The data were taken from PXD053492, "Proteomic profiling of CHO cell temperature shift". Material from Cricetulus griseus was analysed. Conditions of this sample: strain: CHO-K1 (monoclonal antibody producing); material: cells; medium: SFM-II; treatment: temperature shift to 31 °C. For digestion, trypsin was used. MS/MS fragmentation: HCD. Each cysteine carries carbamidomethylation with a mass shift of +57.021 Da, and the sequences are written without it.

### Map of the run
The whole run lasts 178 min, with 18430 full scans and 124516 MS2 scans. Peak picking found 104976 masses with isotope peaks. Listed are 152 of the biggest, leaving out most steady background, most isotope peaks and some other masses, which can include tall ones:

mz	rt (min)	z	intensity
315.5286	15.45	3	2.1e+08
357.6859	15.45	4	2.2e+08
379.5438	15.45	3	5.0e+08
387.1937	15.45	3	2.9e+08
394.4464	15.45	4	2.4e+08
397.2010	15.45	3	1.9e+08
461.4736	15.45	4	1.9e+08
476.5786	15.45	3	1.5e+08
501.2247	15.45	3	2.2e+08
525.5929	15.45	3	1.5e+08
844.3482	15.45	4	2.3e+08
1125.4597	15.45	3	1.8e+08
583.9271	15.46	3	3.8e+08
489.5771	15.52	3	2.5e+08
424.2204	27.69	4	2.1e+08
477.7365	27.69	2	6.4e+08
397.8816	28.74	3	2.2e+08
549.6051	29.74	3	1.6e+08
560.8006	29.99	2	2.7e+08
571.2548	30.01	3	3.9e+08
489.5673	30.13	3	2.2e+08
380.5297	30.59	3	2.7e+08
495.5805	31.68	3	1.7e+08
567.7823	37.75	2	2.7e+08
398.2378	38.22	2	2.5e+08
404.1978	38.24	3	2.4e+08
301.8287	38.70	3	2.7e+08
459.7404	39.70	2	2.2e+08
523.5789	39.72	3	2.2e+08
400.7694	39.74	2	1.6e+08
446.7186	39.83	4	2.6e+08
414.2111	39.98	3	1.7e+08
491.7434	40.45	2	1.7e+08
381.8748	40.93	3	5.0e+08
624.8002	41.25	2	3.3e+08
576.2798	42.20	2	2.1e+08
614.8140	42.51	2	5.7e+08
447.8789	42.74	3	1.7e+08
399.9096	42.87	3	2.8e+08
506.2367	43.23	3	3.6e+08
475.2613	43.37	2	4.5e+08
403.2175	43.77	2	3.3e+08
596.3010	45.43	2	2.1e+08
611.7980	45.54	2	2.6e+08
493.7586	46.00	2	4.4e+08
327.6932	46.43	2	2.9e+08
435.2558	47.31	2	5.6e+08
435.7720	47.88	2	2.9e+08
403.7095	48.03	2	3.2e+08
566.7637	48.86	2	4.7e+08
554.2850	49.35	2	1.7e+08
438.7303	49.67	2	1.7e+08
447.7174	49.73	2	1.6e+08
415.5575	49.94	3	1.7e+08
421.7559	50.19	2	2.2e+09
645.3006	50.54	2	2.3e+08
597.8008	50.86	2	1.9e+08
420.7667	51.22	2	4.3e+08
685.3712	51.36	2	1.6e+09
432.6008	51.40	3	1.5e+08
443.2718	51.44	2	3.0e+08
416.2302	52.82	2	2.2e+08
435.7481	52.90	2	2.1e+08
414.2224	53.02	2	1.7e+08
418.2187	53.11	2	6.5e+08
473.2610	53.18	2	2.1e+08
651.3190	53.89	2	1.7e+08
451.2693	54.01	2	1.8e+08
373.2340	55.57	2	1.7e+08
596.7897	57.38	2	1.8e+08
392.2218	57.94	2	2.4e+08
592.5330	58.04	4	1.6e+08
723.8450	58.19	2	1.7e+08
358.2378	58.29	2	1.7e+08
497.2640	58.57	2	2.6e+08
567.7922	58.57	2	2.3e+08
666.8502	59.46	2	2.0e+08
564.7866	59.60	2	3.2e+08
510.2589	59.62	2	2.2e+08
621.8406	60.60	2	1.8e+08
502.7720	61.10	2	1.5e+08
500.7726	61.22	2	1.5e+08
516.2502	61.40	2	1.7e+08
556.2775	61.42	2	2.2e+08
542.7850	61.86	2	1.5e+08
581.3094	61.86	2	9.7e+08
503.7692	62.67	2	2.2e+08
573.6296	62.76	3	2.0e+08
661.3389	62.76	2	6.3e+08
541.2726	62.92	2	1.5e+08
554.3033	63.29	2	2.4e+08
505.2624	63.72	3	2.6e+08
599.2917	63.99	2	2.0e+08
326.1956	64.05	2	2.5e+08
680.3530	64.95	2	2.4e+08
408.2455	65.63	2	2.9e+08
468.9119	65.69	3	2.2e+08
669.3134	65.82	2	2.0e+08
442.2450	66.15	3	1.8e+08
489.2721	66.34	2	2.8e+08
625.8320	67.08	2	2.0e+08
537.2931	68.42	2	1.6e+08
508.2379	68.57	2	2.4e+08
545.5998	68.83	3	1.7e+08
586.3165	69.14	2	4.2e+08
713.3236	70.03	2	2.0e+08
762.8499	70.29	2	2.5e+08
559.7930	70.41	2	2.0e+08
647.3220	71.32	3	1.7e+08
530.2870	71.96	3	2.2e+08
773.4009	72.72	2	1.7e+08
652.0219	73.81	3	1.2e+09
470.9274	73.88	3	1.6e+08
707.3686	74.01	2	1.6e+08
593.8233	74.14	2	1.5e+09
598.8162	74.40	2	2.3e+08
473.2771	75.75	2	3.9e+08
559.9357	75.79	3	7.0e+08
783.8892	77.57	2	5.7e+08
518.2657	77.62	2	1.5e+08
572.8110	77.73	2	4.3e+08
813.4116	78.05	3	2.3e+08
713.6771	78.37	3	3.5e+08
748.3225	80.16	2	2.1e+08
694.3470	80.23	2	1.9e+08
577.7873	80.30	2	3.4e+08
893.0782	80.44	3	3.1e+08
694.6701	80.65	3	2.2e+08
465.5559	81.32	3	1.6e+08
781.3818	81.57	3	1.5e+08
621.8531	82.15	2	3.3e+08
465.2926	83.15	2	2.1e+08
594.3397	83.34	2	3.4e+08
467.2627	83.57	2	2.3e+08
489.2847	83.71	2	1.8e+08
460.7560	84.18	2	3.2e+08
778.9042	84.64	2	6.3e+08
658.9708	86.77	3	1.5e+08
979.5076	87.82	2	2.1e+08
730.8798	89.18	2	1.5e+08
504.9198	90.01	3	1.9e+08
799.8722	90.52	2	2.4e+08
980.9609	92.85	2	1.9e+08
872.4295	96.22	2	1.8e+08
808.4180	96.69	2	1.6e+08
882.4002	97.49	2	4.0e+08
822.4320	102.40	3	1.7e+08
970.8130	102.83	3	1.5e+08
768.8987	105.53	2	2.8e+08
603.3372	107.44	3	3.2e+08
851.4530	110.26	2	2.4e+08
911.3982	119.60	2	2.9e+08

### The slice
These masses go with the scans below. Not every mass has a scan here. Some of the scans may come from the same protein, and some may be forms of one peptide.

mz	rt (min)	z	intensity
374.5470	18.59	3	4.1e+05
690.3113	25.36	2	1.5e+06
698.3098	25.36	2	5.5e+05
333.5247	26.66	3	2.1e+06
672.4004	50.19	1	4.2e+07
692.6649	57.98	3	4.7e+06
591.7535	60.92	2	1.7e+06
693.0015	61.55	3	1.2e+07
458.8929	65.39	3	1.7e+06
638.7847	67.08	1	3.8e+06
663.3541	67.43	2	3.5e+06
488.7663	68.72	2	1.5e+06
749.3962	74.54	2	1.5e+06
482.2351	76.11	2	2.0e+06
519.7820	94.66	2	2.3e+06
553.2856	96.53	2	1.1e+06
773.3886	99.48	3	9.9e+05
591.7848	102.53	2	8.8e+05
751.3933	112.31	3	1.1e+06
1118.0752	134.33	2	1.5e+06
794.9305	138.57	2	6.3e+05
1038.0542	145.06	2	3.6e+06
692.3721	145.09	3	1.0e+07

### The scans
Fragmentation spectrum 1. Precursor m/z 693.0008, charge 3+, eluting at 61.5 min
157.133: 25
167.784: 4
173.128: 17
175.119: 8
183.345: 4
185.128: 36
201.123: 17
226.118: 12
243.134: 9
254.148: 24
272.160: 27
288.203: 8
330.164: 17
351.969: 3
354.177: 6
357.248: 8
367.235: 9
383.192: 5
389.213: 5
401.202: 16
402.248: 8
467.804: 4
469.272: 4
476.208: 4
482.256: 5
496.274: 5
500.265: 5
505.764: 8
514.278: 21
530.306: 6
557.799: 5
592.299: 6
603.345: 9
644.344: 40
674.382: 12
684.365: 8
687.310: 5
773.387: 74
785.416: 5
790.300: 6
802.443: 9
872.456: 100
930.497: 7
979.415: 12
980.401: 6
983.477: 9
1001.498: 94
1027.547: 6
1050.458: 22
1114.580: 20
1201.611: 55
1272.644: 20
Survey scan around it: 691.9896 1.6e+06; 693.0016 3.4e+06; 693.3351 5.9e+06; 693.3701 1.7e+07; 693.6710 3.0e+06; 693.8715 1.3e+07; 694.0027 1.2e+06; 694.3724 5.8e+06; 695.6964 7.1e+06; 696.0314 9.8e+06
Marked peaks: {"y4": 389.21, "y10-NH3^2": 505.76, "y10^2": 514.28, "y6": 603.35, "y7": 674.38, "b6": 687.31, "y8-NH3": 785.42, "y8": 802.44, "y9": 930.50, "b8": 979.42, "y10": 1027.55, "b9": 1050.46}
Leading candidate: LFSSHDYEAPQQATLGANK, probability 90%
Looks chimeric with: IASLEVENQNLR, charge 2, m/z 693.37; its peaks: y1 175.12, b2 185.13, b3 272.16, y2 288.20, y3 402.25, y4 530.31, y5 644.34, y6 773.39, y7 872.46, y8 1001.50, y9 1114.58, y10 1201.61, y11 1272.64

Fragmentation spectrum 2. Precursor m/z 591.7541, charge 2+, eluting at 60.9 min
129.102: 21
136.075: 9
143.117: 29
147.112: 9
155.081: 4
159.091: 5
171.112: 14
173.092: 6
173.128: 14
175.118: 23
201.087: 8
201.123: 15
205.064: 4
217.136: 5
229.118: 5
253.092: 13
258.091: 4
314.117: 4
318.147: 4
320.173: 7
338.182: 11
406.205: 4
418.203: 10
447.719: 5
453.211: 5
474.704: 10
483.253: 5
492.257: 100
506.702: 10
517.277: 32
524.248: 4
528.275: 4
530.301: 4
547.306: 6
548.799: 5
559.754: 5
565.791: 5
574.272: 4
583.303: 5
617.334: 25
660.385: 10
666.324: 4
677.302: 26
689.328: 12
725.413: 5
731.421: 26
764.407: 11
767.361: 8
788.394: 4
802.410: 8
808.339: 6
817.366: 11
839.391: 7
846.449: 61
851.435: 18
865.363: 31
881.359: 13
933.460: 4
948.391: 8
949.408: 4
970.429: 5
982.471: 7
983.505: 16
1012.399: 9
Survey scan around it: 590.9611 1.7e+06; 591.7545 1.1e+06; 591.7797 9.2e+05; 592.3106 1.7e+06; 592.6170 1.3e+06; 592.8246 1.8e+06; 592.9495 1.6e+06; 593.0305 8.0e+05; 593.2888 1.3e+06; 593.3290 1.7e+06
Marked peaks: {"a2": 143.12, "b2": 171.11, "y1": 175.12, "b3": 318.15, "y3": 418.20, "y8-CH4SO^2": 474.70, "y8^2": 506.70, "precursor-CH4SO^2": 559.75, "y5": 677.30, "y6": 808.34, "y7": 865.36, "y8": 1012.40}
Leading candidate: GLM(ox)GMCVNER, probability 99%
Looks chimeric with: EAMSFGGQSLR, charge 2, m/z 591.78; its peaks: b2 201.09, y6 617.33, y7 764.41, y8 851.44, y9 982.47

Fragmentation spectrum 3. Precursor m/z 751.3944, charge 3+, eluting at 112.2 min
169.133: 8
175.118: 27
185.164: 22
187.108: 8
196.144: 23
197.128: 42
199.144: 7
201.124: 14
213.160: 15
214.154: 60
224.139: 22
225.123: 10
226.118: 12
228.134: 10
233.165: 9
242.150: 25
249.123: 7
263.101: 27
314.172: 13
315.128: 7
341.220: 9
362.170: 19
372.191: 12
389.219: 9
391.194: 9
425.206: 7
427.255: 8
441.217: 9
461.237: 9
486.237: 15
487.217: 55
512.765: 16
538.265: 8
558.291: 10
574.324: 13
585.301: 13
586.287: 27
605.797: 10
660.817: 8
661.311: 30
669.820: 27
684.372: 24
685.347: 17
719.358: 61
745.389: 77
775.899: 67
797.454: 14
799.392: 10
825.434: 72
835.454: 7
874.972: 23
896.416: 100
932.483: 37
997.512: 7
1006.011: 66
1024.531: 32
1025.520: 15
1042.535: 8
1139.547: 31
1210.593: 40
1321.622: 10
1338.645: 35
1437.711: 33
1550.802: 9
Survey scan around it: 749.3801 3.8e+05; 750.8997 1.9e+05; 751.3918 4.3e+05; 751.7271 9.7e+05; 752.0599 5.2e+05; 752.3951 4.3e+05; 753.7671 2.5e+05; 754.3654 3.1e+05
Marked peaks: {"y1": 175.12, "VI-CO internal": 185.16, "VV internal": 199.14, "VI internal": 213.16, "a2": 214.15, "b2-H2O": 224.14, "b2-NH3": 225.12, "VQ internal": 228.13, "b2": 242.15, "FT internal": 249.12, "FD internal": 263.10, "DVV internal": 314.17, "QAD internal": 315.13, "IVQ internal": 341.22, "FDV internal": 362.17, "b3-NH3": 372.19, "b3": 389.22, "y3": 391.19, "DVVI internal": 427.26, "FDVV internal": 461.24, "b4-H2O": 486.24, "b4-NH3": 487.22, "y8^2": 512.77, "y4": 538.27, "b5-H2O": 585.30, "b5-NH3": 586.29, "y10^2": 605.80, "y11-H2O^2": 660.82, "y11-NH3^2": 661.31, "y11^2": 669.82, "b6-H2O": 684.37, "b6-NH3": 685.35, "y12^2": 719.36, "precursor-H2O^3": 745.39, "y13^2": 775.90, "b7-H2O": 797.45, "y14^2": 825.43, "y15^2": 874.97, "y7": 896.42, "y16^2": 932.48, "y17-NH3^2": 997.51, "y17^2": 1006.01, "y8": 1024.53, "y9": 1139.55, "y10": 1210.59, "y11-NH3": 1321.62, "y11": 1338.65, "y12": 1437.71, "y13": 1550.80}
Leading candidate: QLFDVVIVQADKPNFFTDR, probability 99%

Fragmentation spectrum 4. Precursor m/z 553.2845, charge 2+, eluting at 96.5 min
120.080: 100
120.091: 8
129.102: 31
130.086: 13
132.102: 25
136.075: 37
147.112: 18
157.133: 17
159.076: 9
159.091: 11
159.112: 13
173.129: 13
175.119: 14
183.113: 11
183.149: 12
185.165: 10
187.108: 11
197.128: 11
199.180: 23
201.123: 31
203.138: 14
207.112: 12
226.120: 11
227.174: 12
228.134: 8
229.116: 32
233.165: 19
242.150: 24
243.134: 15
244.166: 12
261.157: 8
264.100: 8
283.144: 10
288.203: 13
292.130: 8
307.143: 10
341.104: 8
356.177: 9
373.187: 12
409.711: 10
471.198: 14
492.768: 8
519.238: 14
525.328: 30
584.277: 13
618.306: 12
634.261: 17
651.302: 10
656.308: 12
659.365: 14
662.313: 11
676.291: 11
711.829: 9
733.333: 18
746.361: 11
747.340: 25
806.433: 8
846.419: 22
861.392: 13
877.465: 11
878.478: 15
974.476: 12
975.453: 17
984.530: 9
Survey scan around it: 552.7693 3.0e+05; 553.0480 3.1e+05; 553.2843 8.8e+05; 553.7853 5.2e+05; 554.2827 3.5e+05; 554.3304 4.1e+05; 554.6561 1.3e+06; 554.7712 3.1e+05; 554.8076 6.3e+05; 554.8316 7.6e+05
Marked peaks: {"imm F": 120.08, "y1": 132.10, "imm Y": 136.08, "a2": 201.12, "b2": 229.12, "y2-H2O": 242.15, "y2-NH3": 243.13, "DAFH internal": 471.20, "AFHY internal": 519.24, "b5": 584.28, "b6": 747.34, "y6": 806.43, "b7": 846.42, "y7": 877.47, "b8": 974.48, "y8-NH3": 975.45}
Leading candidate: IDAFHYVQL, probability 99%

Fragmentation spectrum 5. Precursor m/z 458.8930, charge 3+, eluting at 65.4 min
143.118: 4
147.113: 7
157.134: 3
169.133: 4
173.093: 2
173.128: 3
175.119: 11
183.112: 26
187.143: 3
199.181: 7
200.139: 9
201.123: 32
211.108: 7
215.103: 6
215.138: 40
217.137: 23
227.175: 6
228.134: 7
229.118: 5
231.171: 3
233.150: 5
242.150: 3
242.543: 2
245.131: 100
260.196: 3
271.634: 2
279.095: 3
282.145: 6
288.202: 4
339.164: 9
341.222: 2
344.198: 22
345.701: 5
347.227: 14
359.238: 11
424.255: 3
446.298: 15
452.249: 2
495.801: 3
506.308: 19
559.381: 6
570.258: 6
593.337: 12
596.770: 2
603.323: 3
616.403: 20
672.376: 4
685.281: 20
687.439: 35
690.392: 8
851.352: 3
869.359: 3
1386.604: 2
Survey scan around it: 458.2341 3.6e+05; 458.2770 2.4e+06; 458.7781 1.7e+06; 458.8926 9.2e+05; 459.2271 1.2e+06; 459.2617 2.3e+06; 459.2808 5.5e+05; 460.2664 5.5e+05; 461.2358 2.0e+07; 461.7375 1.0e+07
Marked peaks: {"y1": 175.12, "y2": 288.20, "y6^2": 345.70, "y3": 359.24, "y4": 506.31, "b4": 570.26, "y5": 593.34, "y6-H2O": 672.38, "b5": 685.28, "y6": 690.39, "b7-H2O": 851.35, "b7": 869.36}
Leading candidate: KYDYDPSFAIR, probability 99%
Looks chimeric with: EVAGLVSLK, charge 2, m/z 458.28; its peaks: y1 147.11, b2 229.12, y2 260.20, y3 347.23, y4 446.30, y5 559.38, y6 616.40, y7 687.44

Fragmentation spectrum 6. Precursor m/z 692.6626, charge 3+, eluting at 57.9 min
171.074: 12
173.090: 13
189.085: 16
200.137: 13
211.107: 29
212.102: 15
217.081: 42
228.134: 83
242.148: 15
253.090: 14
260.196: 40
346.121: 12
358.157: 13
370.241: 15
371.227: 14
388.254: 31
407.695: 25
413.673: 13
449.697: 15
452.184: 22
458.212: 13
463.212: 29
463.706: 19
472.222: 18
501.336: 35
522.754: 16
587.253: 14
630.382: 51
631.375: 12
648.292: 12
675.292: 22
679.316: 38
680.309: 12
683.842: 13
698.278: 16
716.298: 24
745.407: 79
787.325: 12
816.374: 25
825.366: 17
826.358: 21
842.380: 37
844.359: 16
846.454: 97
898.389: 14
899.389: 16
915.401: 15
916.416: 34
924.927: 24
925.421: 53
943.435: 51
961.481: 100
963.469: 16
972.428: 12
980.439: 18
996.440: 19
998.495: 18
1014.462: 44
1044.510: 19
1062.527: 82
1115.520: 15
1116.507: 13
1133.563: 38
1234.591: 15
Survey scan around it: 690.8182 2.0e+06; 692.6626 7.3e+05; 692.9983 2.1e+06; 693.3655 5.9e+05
Marked peaks: {"TA internal": 173.09, "TD-CO internal": 189.09, "a2": 200.14, "b2-NH3": 211.11, "TD internal": 217.08, "b2": 228.13, "LQ internal": 242.15, "y2": 260.20, "TDE internal": 346.12, "y3-H2O": 370.24, "y3-NH3": 371.23, "y3": 388.25, "b8-H2O^2": 463.21, "b8-NH3^2": 463.71, "b8^2": 472.22, "y4": 501.34, "y5": 630.38, "b6": 679.32, "y6": 745.41, "y14-H2O^2": 816.37, "b7": 842.38, "y7": 846.45, "y16-NH3^2": 916.42, "y16^2": 924.93, "b8-H2O": 925.42, "b8": 943.44, "y8": 961.48, "y17-NH3^2": 980.44, "b9-H2O": 996.44, "b9": 1014.46, "y9-H2O": 1044.51, "y9": 1062.53, "b10": 1115.52, "y10": 1133.56}
Leading candidate: VQAQHDYTATDTDELQLK, probability 99%

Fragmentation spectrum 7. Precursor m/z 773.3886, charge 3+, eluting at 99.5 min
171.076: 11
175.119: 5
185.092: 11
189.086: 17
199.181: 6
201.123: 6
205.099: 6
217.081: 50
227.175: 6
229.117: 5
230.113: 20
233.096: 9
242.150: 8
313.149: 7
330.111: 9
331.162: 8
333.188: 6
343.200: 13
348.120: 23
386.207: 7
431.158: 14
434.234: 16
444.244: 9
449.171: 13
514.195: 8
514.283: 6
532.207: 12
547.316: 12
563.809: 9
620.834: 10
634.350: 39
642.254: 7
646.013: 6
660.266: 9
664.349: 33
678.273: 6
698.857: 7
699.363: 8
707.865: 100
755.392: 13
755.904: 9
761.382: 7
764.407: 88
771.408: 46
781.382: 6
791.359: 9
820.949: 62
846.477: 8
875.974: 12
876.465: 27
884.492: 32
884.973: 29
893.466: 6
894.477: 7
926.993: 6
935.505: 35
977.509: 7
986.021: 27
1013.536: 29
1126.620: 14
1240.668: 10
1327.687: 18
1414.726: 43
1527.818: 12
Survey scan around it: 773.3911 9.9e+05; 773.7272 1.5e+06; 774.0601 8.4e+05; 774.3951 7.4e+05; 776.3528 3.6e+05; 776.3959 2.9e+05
Marked peaks: {"y1": 175.12, "a2": 189.09, "LI-CO internal": 199.18, "IS internal": 201.12, "MT-CO internal": 205.10, "b2": 217.08, "LI internal": 227.18, "TQ internal": 230.11, "MT internal": 233.10, "QL internal": 242.15, "TTQ-H2O internal": 313.15, "b3-H2O": 330.11, "TTQ internal": 331.16, "y3": 333.19, "b3": 348.12, "y7^2": 386.21, "b4-H2O": 431.16, "y4": 434.23, "TTQL internal": 444.24, "b4": 449.17, "b5-H2O": 532.21, "y5": 547.32, "y10^2": 563.81, "y11^2": 620.83, "y6": 634.35, "b6-H2O": 660.27, "y12^2": 664.35, "b6": 678.27, "y13-H2O^2": 698.86, "y13-H2O^2 iso1": 699.36, "y13^2": 707.87, "y14^2": 764.41, "y7": 771.41, "b7": 791.36, "y15^2": 820.95, "y16-H2O^2": 875.97, "y16-NH3^2": 876.47, "y8": 884.49, "y16^2": 884.97, "y17-NH3^2": 926.99, "y17^2": 935.51, "y18-NH3^2": 977.51, "y18^2": 986.02, "y9": 1013.54, "y10": 1126.62, "y11": 1240.67, "y12": 1327.69, "y13": 1414.73, "y14": 1527.82}
Leading candidate: TDMTTQLISSNLELHSLTTGR, probability 99%

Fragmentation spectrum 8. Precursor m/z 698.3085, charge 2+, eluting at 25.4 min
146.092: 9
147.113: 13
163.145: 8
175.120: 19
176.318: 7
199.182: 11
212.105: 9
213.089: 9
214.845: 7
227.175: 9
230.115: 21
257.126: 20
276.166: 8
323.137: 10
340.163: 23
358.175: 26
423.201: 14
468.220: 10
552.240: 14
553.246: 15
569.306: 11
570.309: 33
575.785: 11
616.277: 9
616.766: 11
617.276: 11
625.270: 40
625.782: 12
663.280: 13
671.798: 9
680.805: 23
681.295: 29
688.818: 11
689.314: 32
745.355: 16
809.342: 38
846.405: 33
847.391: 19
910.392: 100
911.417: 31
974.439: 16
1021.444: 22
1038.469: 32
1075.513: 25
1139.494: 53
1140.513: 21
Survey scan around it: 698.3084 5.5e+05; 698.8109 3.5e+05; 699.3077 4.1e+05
Marked peaks: {"y1": 175.12, "QT-H2O internal": 212.11, "QT internal": 230.12, "b3": 257.13, "y2": 276.17, "b4-H2O": 340.16, "b4": 358.18, "y3": 423.20, "b5-H2O": 468.22, "y4": 552.24, "y10-H2O^2": 625.27, "y5-H2O": 663.28, "y5": 681.30, "precursor-H2O^2": 689.31, "y6": 809.34, "y7": 910.39, "y8-NH3": 1021.44, "y8": 1038.47, "y9": 1139.49}
Leading candidate: GAQTQTQEEM(ox)TR, probability 99%

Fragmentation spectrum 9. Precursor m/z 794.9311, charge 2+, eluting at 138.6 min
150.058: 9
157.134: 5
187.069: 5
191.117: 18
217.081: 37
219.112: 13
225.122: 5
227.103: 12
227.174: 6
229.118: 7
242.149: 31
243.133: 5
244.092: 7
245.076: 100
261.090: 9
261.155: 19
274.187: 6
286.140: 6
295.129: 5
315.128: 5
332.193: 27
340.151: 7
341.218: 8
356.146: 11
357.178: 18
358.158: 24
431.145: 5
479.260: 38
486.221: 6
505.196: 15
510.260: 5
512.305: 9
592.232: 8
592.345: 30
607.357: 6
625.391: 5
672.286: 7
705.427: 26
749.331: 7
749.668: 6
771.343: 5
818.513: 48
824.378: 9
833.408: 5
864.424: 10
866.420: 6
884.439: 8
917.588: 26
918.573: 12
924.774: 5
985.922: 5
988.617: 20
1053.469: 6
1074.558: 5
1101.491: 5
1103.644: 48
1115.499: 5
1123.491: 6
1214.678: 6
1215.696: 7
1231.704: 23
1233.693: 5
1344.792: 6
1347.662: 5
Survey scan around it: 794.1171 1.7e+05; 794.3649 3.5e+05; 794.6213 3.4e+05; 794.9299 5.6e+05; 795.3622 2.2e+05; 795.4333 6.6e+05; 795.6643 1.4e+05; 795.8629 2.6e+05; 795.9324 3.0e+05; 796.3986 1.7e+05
Marked peaks: {"DA internal": 187.07, "FA-CO internal": 191.12, "a2": 217.08, "FA internal": 219.11, "EL-H2O internal": 225.12, "LL internal": 227.17, "LQ internal": 242.15, "EL internal": 243.13, "QD internal": 244.09, "b2": 245.08, "y2": 261.16, "DAV internal": 286.14, "QDA internal": 315.13, "y3": 332.19, "b3-H2O": 340.15, "LQD internal": 357.18, "b3": 358.16, "y4": 479.26, "b4": 486.22, "y5": 592.35, "y11-H2O^2": 607.36, "b6": 672.29, "y6": 705.43, "b7": 771.34, "y7": 818.51, "b8-H2O": 866.42, "b8": 884.44, "y8": 917.59, "y9": 988.62, "y10": 1103.64, "y11-NH3": 1214.68, "y11": 1231.70, "y12": 1344.79}
Leading candidate: DELQDAVLLLFANK, probability 99%

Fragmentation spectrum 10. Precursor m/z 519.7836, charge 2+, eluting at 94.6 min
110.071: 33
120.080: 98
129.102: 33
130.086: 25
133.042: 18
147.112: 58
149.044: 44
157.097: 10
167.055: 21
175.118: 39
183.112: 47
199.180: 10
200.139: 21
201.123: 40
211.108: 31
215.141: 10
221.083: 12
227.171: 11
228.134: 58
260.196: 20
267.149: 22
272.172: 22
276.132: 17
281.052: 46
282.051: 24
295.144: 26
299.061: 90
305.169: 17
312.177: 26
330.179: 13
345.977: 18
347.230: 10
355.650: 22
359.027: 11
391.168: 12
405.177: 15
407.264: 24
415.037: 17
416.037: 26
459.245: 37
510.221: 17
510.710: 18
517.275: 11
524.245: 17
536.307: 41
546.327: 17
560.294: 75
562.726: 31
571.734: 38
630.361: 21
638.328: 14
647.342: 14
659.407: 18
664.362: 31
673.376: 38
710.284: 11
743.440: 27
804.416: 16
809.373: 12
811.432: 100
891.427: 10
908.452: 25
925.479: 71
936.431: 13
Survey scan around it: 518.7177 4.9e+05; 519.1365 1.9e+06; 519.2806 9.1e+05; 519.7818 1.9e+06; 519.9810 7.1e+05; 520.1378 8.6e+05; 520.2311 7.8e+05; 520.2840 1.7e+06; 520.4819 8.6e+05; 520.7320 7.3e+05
Marked peaks: {"imm F": 120.08, "y1-H2O": 129.10, "y1-NH3": 130.09, "y1": 147.11, "a2": 200.14, "b2-NH3": 211.11, "b2": 228.13, "y2": 260.20, "FQE internal": 405.18, "y3": 407.26, "y4": 536.31, "y5-NH3": 647.34, "y5": 664.36, "y6": 811.43, "y7-NH3": 908.45, "y7": 925.48}
Leading candidate: LNFQEFLK, probability 99%
Looks chimeric with: SLHDALCVLAQTVK, charge 3, m/z 518.94; its peaks: b2 201.12, y3 347.23, b5 524.25, y5 546.33, y6 659.41

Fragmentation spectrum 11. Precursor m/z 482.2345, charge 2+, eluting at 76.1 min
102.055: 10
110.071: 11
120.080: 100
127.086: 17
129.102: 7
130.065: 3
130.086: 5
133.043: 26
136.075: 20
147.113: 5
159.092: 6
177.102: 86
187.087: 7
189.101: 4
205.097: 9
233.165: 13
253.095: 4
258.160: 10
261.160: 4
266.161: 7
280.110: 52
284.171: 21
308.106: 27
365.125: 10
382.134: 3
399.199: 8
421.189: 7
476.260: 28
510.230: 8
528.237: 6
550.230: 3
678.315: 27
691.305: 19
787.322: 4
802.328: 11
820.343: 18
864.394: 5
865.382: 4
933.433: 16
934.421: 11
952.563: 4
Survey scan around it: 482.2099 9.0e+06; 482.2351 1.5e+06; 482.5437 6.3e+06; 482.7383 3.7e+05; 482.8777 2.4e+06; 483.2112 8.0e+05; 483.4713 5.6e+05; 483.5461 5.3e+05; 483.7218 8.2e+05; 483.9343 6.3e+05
Marked peaks: no ion series assigned
Leading candidate: not identified
Some peaks fit a peptide that may have been co-isolated: GFCFLEYEDHK, charge 3, m/z 482.21; its peaks: y1 147.11, b2 205.10, y2 284.17, b3 365.13, y3 399.20, y4 528.24, y5 691.31, y6 820.34, y7 933.43

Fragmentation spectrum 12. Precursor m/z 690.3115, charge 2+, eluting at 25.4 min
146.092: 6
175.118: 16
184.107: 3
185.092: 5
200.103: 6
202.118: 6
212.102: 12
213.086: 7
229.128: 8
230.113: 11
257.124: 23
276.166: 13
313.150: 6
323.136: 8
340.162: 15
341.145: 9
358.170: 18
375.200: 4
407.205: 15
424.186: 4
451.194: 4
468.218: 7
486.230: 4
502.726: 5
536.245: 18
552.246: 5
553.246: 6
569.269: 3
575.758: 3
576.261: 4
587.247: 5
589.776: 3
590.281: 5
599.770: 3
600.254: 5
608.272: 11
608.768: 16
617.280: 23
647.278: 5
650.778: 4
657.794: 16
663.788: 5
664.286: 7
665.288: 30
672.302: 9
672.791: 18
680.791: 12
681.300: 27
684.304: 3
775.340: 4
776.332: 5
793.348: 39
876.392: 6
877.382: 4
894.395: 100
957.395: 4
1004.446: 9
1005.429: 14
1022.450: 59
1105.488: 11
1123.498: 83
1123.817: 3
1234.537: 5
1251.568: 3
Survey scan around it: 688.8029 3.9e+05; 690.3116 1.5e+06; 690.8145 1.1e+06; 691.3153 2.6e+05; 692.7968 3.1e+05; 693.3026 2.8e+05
Compared with scan 8, the neutral mass is about 15.99 Da lighter. The peaks in common include scan 8's b3, b4, y1 and y2. Moved by the same mass: that scan's y3 to 407.21, y4 to 536.25, y5 to 665.29, y6 to 793.35, y7 to 894.40.
Marked peaks: {"y1": 175.12, "AQ internal": 200.10, "QT-CO internal": 202.12, "QT-H2O internal": 212.10, "a3": 229.13, "QT internal": 230.11, "b3": 257.12, "y2": 276.17, "b4-H2O": 340.16, "b4-NH3": 341.15, "b4": 358.17, "y3": 407.21, "b5-H2O": 468.22, "b5": 486.23, "y8-H2O^2": 502.73, "y4": 536.25, "y9-H2O^2": 553.25, "b6-H2O": 569.27, "y10-H2O^2": 617.28, "y5-H2O": 647.28, "y5": 665.29, "precursor-H2O^2": 681.30, "y6-H2O": 775.34, "y6": 793.35, "y7-H2O": 876.39, "y7": 894.40, "y8-H2O": 1004.45, "y8-NH3": 1005.43, "y8": 1022.45, "y9-H2O": 1105.49, "y9": 1123.50, "y10-NH3": 1234.54, "y10": 1251.57}
Leading candidate: GAQTQTQEEMTR, probability 99%

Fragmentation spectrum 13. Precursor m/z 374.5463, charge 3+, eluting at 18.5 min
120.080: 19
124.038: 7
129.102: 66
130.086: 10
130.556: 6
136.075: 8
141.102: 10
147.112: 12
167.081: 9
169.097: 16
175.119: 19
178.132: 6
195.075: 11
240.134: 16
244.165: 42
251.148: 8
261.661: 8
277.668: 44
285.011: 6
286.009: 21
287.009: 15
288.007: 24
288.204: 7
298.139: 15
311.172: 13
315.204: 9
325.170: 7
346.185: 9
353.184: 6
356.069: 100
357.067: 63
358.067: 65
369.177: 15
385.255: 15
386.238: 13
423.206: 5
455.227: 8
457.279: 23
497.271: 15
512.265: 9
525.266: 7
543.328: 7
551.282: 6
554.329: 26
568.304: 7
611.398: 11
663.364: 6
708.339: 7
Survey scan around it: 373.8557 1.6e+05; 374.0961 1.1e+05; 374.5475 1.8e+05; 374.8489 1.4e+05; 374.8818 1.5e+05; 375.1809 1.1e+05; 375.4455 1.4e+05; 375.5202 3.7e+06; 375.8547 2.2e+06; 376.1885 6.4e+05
Marked peaks: {"y1-H2O": 129.10, "y1-NH3": 130.09, "y1": 147.11, "b5-H2O^2": 240.13, "y2": 244.17, "y6^2": 277.67, "PAE internal": 298.14, "APAA internal": 311.17, "y3": 315.20, "PAEA internal": 369.18, "y4": 386.24, "y5": 457.28, "b5": 497.27, "b6-NH3": 551.28, "y6": 554.33, "b6": 568.30}
Leading candidate: AKPAEAPAAAPK, probability 99%

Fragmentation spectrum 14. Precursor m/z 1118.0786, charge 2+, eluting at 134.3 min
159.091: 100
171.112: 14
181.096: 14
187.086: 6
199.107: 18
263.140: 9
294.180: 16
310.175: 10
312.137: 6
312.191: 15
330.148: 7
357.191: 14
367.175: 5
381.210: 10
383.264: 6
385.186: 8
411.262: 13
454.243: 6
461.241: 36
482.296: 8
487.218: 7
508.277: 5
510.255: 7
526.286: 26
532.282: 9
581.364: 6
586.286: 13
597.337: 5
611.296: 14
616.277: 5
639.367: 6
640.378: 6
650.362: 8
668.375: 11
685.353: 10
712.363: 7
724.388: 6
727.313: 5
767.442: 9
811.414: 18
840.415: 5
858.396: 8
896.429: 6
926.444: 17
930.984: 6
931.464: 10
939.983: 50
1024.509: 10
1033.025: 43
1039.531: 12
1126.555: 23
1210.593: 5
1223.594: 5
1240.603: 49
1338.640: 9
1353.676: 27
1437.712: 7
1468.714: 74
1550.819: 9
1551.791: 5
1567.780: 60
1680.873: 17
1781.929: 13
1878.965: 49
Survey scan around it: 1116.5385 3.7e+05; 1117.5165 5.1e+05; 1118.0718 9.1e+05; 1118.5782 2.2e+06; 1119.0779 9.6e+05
Against scan 3, this peptide measures about 17.02 Da lighter. The peaks in common include that scan's y7, y8, y10, y11 and y12.
Marked peaks: {"b4": 487.22, "b5": 586.29, "b6": 685.35, "y7": 896.43, "y8": 1024.51, "y10": 1210.59, "y11": 1338.64, "y12": 1437.71, "b14": 1550.82, "b15-NH3": 1680.87}
Leading candidate: (pyro)-QLFDVVIVQADKPNFFTDR, probability 90%
Looks chimeric with: EINQMEISGDITLTSAAPTMI, charge 2, m/z 1118.04; its peaks: y2 263.14, y4 461.24, y5 532.28, b5 616.28, b7 858.40

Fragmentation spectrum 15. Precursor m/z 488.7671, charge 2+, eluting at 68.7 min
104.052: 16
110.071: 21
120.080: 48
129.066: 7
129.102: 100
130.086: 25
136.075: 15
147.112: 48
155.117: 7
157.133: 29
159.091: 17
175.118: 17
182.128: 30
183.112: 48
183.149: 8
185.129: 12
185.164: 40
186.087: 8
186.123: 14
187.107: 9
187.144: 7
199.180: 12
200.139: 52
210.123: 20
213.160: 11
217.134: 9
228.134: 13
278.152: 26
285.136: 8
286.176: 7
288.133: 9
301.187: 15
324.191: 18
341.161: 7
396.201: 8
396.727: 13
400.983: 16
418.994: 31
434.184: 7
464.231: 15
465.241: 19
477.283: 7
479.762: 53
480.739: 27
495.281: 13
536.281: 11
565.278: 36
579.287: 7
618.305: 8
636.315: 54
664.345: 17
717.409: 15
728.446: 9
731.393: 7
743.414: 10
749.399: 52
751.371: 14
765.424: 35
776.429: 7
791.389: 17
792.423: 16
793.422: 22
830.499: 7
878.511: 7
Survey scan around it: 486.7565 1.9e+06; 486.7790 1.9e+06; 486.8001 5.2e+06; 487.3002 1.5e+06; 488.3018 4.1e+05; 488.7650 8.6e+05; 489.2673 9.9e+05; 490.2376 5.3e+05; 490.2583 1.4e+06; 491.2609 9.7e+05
Marked peaks: {"imm M": 104.05, "y1-H2O": 129.10, "y1-NH3": 130.09, "y1": 147.11, "imm W": 159.09, "a2": 200.14, "b2-H2O": 210.12, "b2": 228.13, "y2": 278.15, "LAT internal": 286.18, "b3-NH3": 324.19, "y3": 464.23, "precursor-H2O^2": 479.76, "y4": 565.28, "y5-H2O": 618.31, "y5": 636.32, "y6-H2O": 731.39, "y6": 749.40}
Leading candidate: QVLATWMK, probability 99%

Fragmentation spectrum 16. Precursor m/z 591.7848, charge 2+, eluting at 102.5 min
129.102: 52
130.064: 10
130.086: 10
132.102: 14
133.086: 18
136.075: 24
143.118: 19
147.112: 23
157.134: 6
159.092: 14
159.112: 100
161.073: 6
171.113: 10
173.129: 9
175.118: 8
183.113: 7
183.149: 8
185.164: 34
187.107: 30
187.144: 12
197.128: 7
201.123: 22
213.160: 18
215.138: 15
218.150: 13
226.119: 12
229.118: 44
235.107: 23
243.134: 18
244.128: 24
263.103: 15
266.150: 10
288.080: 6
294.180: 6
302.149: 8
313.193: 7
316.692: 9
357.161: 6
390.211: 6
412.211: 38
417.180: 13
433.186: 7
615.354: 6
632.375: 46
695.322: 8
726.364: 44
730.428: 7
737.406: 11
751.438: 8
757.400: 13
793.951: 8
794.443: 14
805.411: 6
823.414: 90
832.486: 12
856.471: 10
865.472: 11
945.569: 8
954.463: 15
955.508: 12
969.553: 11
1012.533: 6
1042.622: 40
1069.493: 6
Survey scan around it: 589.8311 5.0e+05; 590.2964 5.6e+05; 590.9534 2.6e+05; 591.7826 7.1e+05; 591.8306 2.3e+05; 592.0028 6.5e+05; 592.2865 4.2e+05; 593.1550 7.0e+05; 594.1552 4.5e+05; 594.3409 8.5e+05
Marked peaks: {"y1-H2O": 129.10, "y1-NH3": 130.09, "y1": 147.11, "a2": 201.12, "b2": 229.12, "y2": 294.18, "PGF internal": 302.15, "y7^2": 412.21, "y6": 726.36, "y7": 823.41, "y8": 954.46, "y9": 1069.49}
Leading candidate: LDMPPGFMFK, probability 99%

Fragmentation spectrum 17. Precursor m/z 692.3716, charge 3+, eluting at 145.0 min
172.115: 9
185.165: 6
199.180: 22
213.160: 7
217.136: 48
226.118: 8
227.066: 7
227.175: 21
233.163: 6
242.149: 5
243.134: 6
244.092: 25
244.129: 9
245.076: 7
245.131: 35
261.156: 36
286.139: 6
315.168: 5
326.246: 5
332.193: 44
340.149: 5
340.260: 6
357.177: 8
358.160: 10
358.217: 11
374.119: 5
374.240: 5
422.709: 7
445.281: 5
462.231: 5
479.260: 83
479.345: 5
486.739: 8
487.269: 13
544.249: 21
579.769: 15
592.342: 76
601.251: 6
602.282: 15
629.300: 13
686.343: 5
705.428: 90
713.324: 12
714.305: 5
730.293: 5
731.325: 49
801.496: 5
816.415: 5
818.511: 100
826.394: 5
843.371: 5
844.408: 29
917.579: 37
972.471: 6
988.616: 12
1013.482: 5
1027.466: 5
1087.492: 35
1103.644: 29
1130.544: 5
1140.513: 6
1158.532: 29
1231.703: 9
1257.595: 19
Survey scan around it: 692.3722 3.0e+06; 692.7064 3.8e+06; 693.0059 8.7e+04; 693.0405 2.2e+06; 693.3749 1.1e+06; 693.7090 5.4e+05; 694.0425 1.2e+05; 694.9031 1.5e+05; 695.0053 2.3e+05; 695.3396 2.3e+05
Compared with scan 9, the neutral mass is about 486.25 Da heavier. Recurring here: that scan's y4, y5, y6, y7, y8, y9, y10 and y11. Shifted by that mass: that scan's b2 to 731.33 (b6 here), b3 to 844.41 (b7 here), b4 to 972.47 (b8 here), b6 to 1158.53 (b10 here), b7 to 1257.60 (b11 here).
Marked peaks: {"VL-CO internal": 185.17, "LL-CO internal": 199.18, "VL internal": 213.16, "a2": 217.14, "ED-H2O internal": 227.07, "LL internal": 227.18, "LQ internal": 242.15, "LE internal": 243.13, "QD internal": 244.09, "y2-NH3": 244.13, "ED internal": 245.08, "b2": 245.13, "y2": 261.16, "DAV internal": 286.14, "y3-NH3": 315.17, "y3": 332.19, "LED-H2O internal": 340.15, "LLL internal": 340.26, "LQD internal": 357.18, "LED internal": 358.16, "b3": 358.22, "EDE internal": 374.12, "LLF internal": 374.24, "LLFA internal": 445.28, "y4-NH3": 462.23, "y4": 479.26, "y5": 592.34, "b5": 602.28, "y6": 705.43, "b6-H2O": 713.32, "b6": 731.33, "a7": 816.42, "y7": 818.51, "b7-H2O": 826.39, "b7": 844.41, "y8": 917.58, "b8": 972.47, "y9": 988.62, "b9": 1087.49, "y10": 1103.64, "a10": 1130.54, "b10-H2O": 1140.51, "b10": 1158.53, "y11": 1231.70, "b11": 1257.60}
Leading candidate: MLLEDELQDAVLLLFANK, probability 99%

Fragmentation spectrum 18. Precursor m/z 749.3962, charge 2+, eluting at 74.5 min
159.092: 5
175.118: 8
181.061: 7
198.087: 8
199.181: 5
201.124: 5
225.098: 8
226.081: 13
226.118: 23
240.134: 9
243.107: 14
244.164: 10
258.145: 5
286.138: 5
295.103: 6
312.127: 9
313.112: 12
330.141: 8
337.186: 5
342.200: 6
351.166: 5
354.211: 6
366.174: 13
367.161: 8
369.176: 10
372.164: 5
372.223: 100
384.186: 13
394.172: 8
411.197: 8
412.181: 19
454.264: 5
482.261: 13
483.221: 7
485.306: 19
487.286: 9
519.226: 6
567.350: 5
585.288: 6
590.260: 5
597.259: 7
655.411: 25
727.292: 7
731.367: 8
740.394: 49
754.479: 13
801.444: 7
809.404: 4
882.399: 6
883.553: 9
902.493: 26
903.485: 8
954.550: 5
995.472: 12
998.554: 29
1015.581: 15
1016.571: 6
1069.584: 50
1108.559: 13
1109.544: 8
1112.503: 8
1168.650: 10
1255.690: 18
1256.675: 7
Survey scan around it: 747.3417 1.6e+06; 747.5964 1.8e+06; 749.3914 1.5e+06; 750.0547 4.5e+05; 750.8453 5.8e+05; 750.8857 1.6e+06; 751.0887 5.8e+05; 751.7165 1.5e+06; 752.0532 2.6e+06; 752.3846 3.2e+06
Marked peaks: {"b2-H2O": 225.10, "b2-NH3": 226.08, "PQ internal": 226.12, "b2": 243.11, "y2-NH3": 258.15, "VAD internal": 286.14, "b3-H2O": 312.13, "b3-NH3": 313.11, "b3": 330.14, "y3-H2O": 354.21, "y3": 372.22, "b4-H2O": 411.20, "b4-NH3": 412.18, "b5-NH3": 483.22, "y4": 485.31, "b6-H2O": 597.26, "y6": 655.41, "b7-NH3": 727.29, "precursor-H2O^2": 740.39, "y7": 754.48, "b9-H2O": 882.40, "b10-H2O": 995.47, "y9": 998.55, "y10": 1069.58, "b11-H2O": 1108.56, "b11-NH3": 1109.54, "y11": 1168.65, "y12": 1255.69}
Leading candidate: QNSVADEVGLLPQK, probability 99%

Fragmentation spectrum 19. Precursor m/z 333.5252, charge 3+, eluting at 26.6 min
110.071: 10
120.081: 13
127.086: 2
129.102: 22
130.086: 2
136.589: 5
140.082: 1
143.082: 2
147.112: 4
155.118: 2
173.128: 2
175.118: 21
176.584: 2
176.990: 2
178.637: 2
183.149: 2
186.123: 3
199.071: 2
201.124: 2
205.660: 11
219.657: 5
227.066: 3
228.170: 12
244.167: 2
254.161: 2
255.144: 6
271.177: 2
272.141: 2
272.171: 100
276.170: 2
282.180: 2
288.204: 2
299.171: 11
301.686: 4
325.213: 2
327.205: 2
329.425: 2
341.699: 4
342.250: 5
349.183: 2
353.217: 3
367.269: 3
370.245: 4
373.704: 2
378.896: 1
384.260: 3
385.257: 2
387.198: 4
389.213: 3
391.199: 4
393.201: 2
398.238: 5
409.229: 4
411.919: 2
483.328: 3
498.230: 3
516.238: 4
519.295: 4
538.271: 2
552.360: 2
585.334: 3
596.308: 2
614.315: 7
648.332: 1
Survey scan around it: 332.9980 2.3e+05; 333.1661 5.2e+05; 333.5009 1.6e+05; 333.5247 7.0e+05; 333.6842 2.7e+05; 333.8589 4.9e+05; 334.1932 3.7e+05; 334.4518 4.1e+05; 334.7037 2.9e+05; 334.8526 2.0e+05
Marked peaks: {"y2^2": 136.59, "AA internal": 143.08, "y1": 175.12, "y2-H2O": 254.16, "y2-NH3": 255.14, "KAA internal": 271.18, "y2": 272.17, "KAAV internal": 370.25, "b4": 384.26, "y3": 387.20, "b5": 483.33, "y4-H2O": 498.23, "y4": 516.24}
Leading candidate: IKAAVEDPR, probability 99%

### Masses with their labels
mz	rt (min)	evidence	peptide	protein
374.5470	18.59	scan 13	AKPAEAPAAAPK	Dlst
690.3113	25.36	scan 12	GAQTQTQEEMTR	Follistatin-related protein 1 (G3HAI3)
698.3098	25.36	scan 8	GAQTQTQEEM(ox)TR	Follistatin-related protein 1 (G3HAI3)
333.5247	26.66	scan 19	IKAAVEDPR	Dlst
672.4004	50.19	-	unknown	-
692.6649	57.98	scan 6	VQAQHDYTATDTDELQLK	Bin1
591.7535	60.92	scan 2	GLM(ox)GMCVNER	Fkbp10
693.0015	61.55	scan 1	LFSSHDYEAPQQATLGANK	Fkbp10
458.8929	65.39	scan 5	KYDYDPSFAIR	Nt5dc2
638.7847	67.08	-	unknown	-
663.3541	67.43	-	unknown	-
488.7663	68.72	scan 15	QVLATWMK	Nt5dc2
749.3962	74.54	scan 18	QNSVADEVGLLPQK	Sun2
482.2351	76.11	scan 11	unknown	-
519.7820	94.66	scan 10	LNFQEFLK	Follistatin-related protein 1 (G3HAI3)
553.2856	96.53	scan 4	IDAFHYVQL	Nt5dc2
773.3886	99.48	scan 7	TDMTTQLISSNLELHSLTTGR	Psmb7
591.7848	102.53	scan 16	LDMPPGFMFK	Bin1
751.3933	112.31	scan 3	QLFDVVIVQADKPNFFTDR	Nt5dc2
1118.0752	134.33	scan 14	(pyro)-QLFDVVIVQADKPNFFTDR	Nt5dc2
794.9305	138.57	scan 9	DELQDAVLLLFANK	Arf4
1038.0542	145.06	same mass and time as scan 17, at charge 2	MLLEDELQDAVLLLFANK	Arf4
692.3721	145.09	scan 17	MLLEDELQDAVLLLFANK	Arf4

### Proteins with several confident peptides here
- Scans 1 and 2: 2 peptides of peptidylprolyl isomerase (Fkbp10, G3HLV1). These scans cover residues 104-113 and 415-433 of its 581 residues.
- Scans 3, 4, 5, 14 and 15: 4 peptides of 5'-nucleotidase domain containing 2 (Nt5dc2, A0A8C2QP27). These scans cover residues 142-152, 166-174, 322-340 and 454-461 of its 553 residues.
- Scans 6 and 16: 2 peptides of Myc box-dependent-interacting protein 1 (Bin1, A0A8C2QFS0). These scans cover residues 529-556 of its 607 residues.
- Scans 8, 10 and 12: 2 peptides of Follistatin-related protein 1 (I79_007438, G3HAI3). These scans cover residues 254-261 and 315-326 of its 583 residues.
- Scans 9 and 17: 2 peptides of ADP-ribosylation factor (Arf4, G3GUS2). These scans cover residues 110-127 of its 180 residues.
- Scans 13 and 19: 2 peptides of Dihydrolipoyllysine-residue succinyltransferase component of 2-oxoglutarate dehydrogenase complex, mitochondrial (Dlst, A0A8C2MLZ6). These scans cover residues 154-165 and 440-448 of its 454 residues.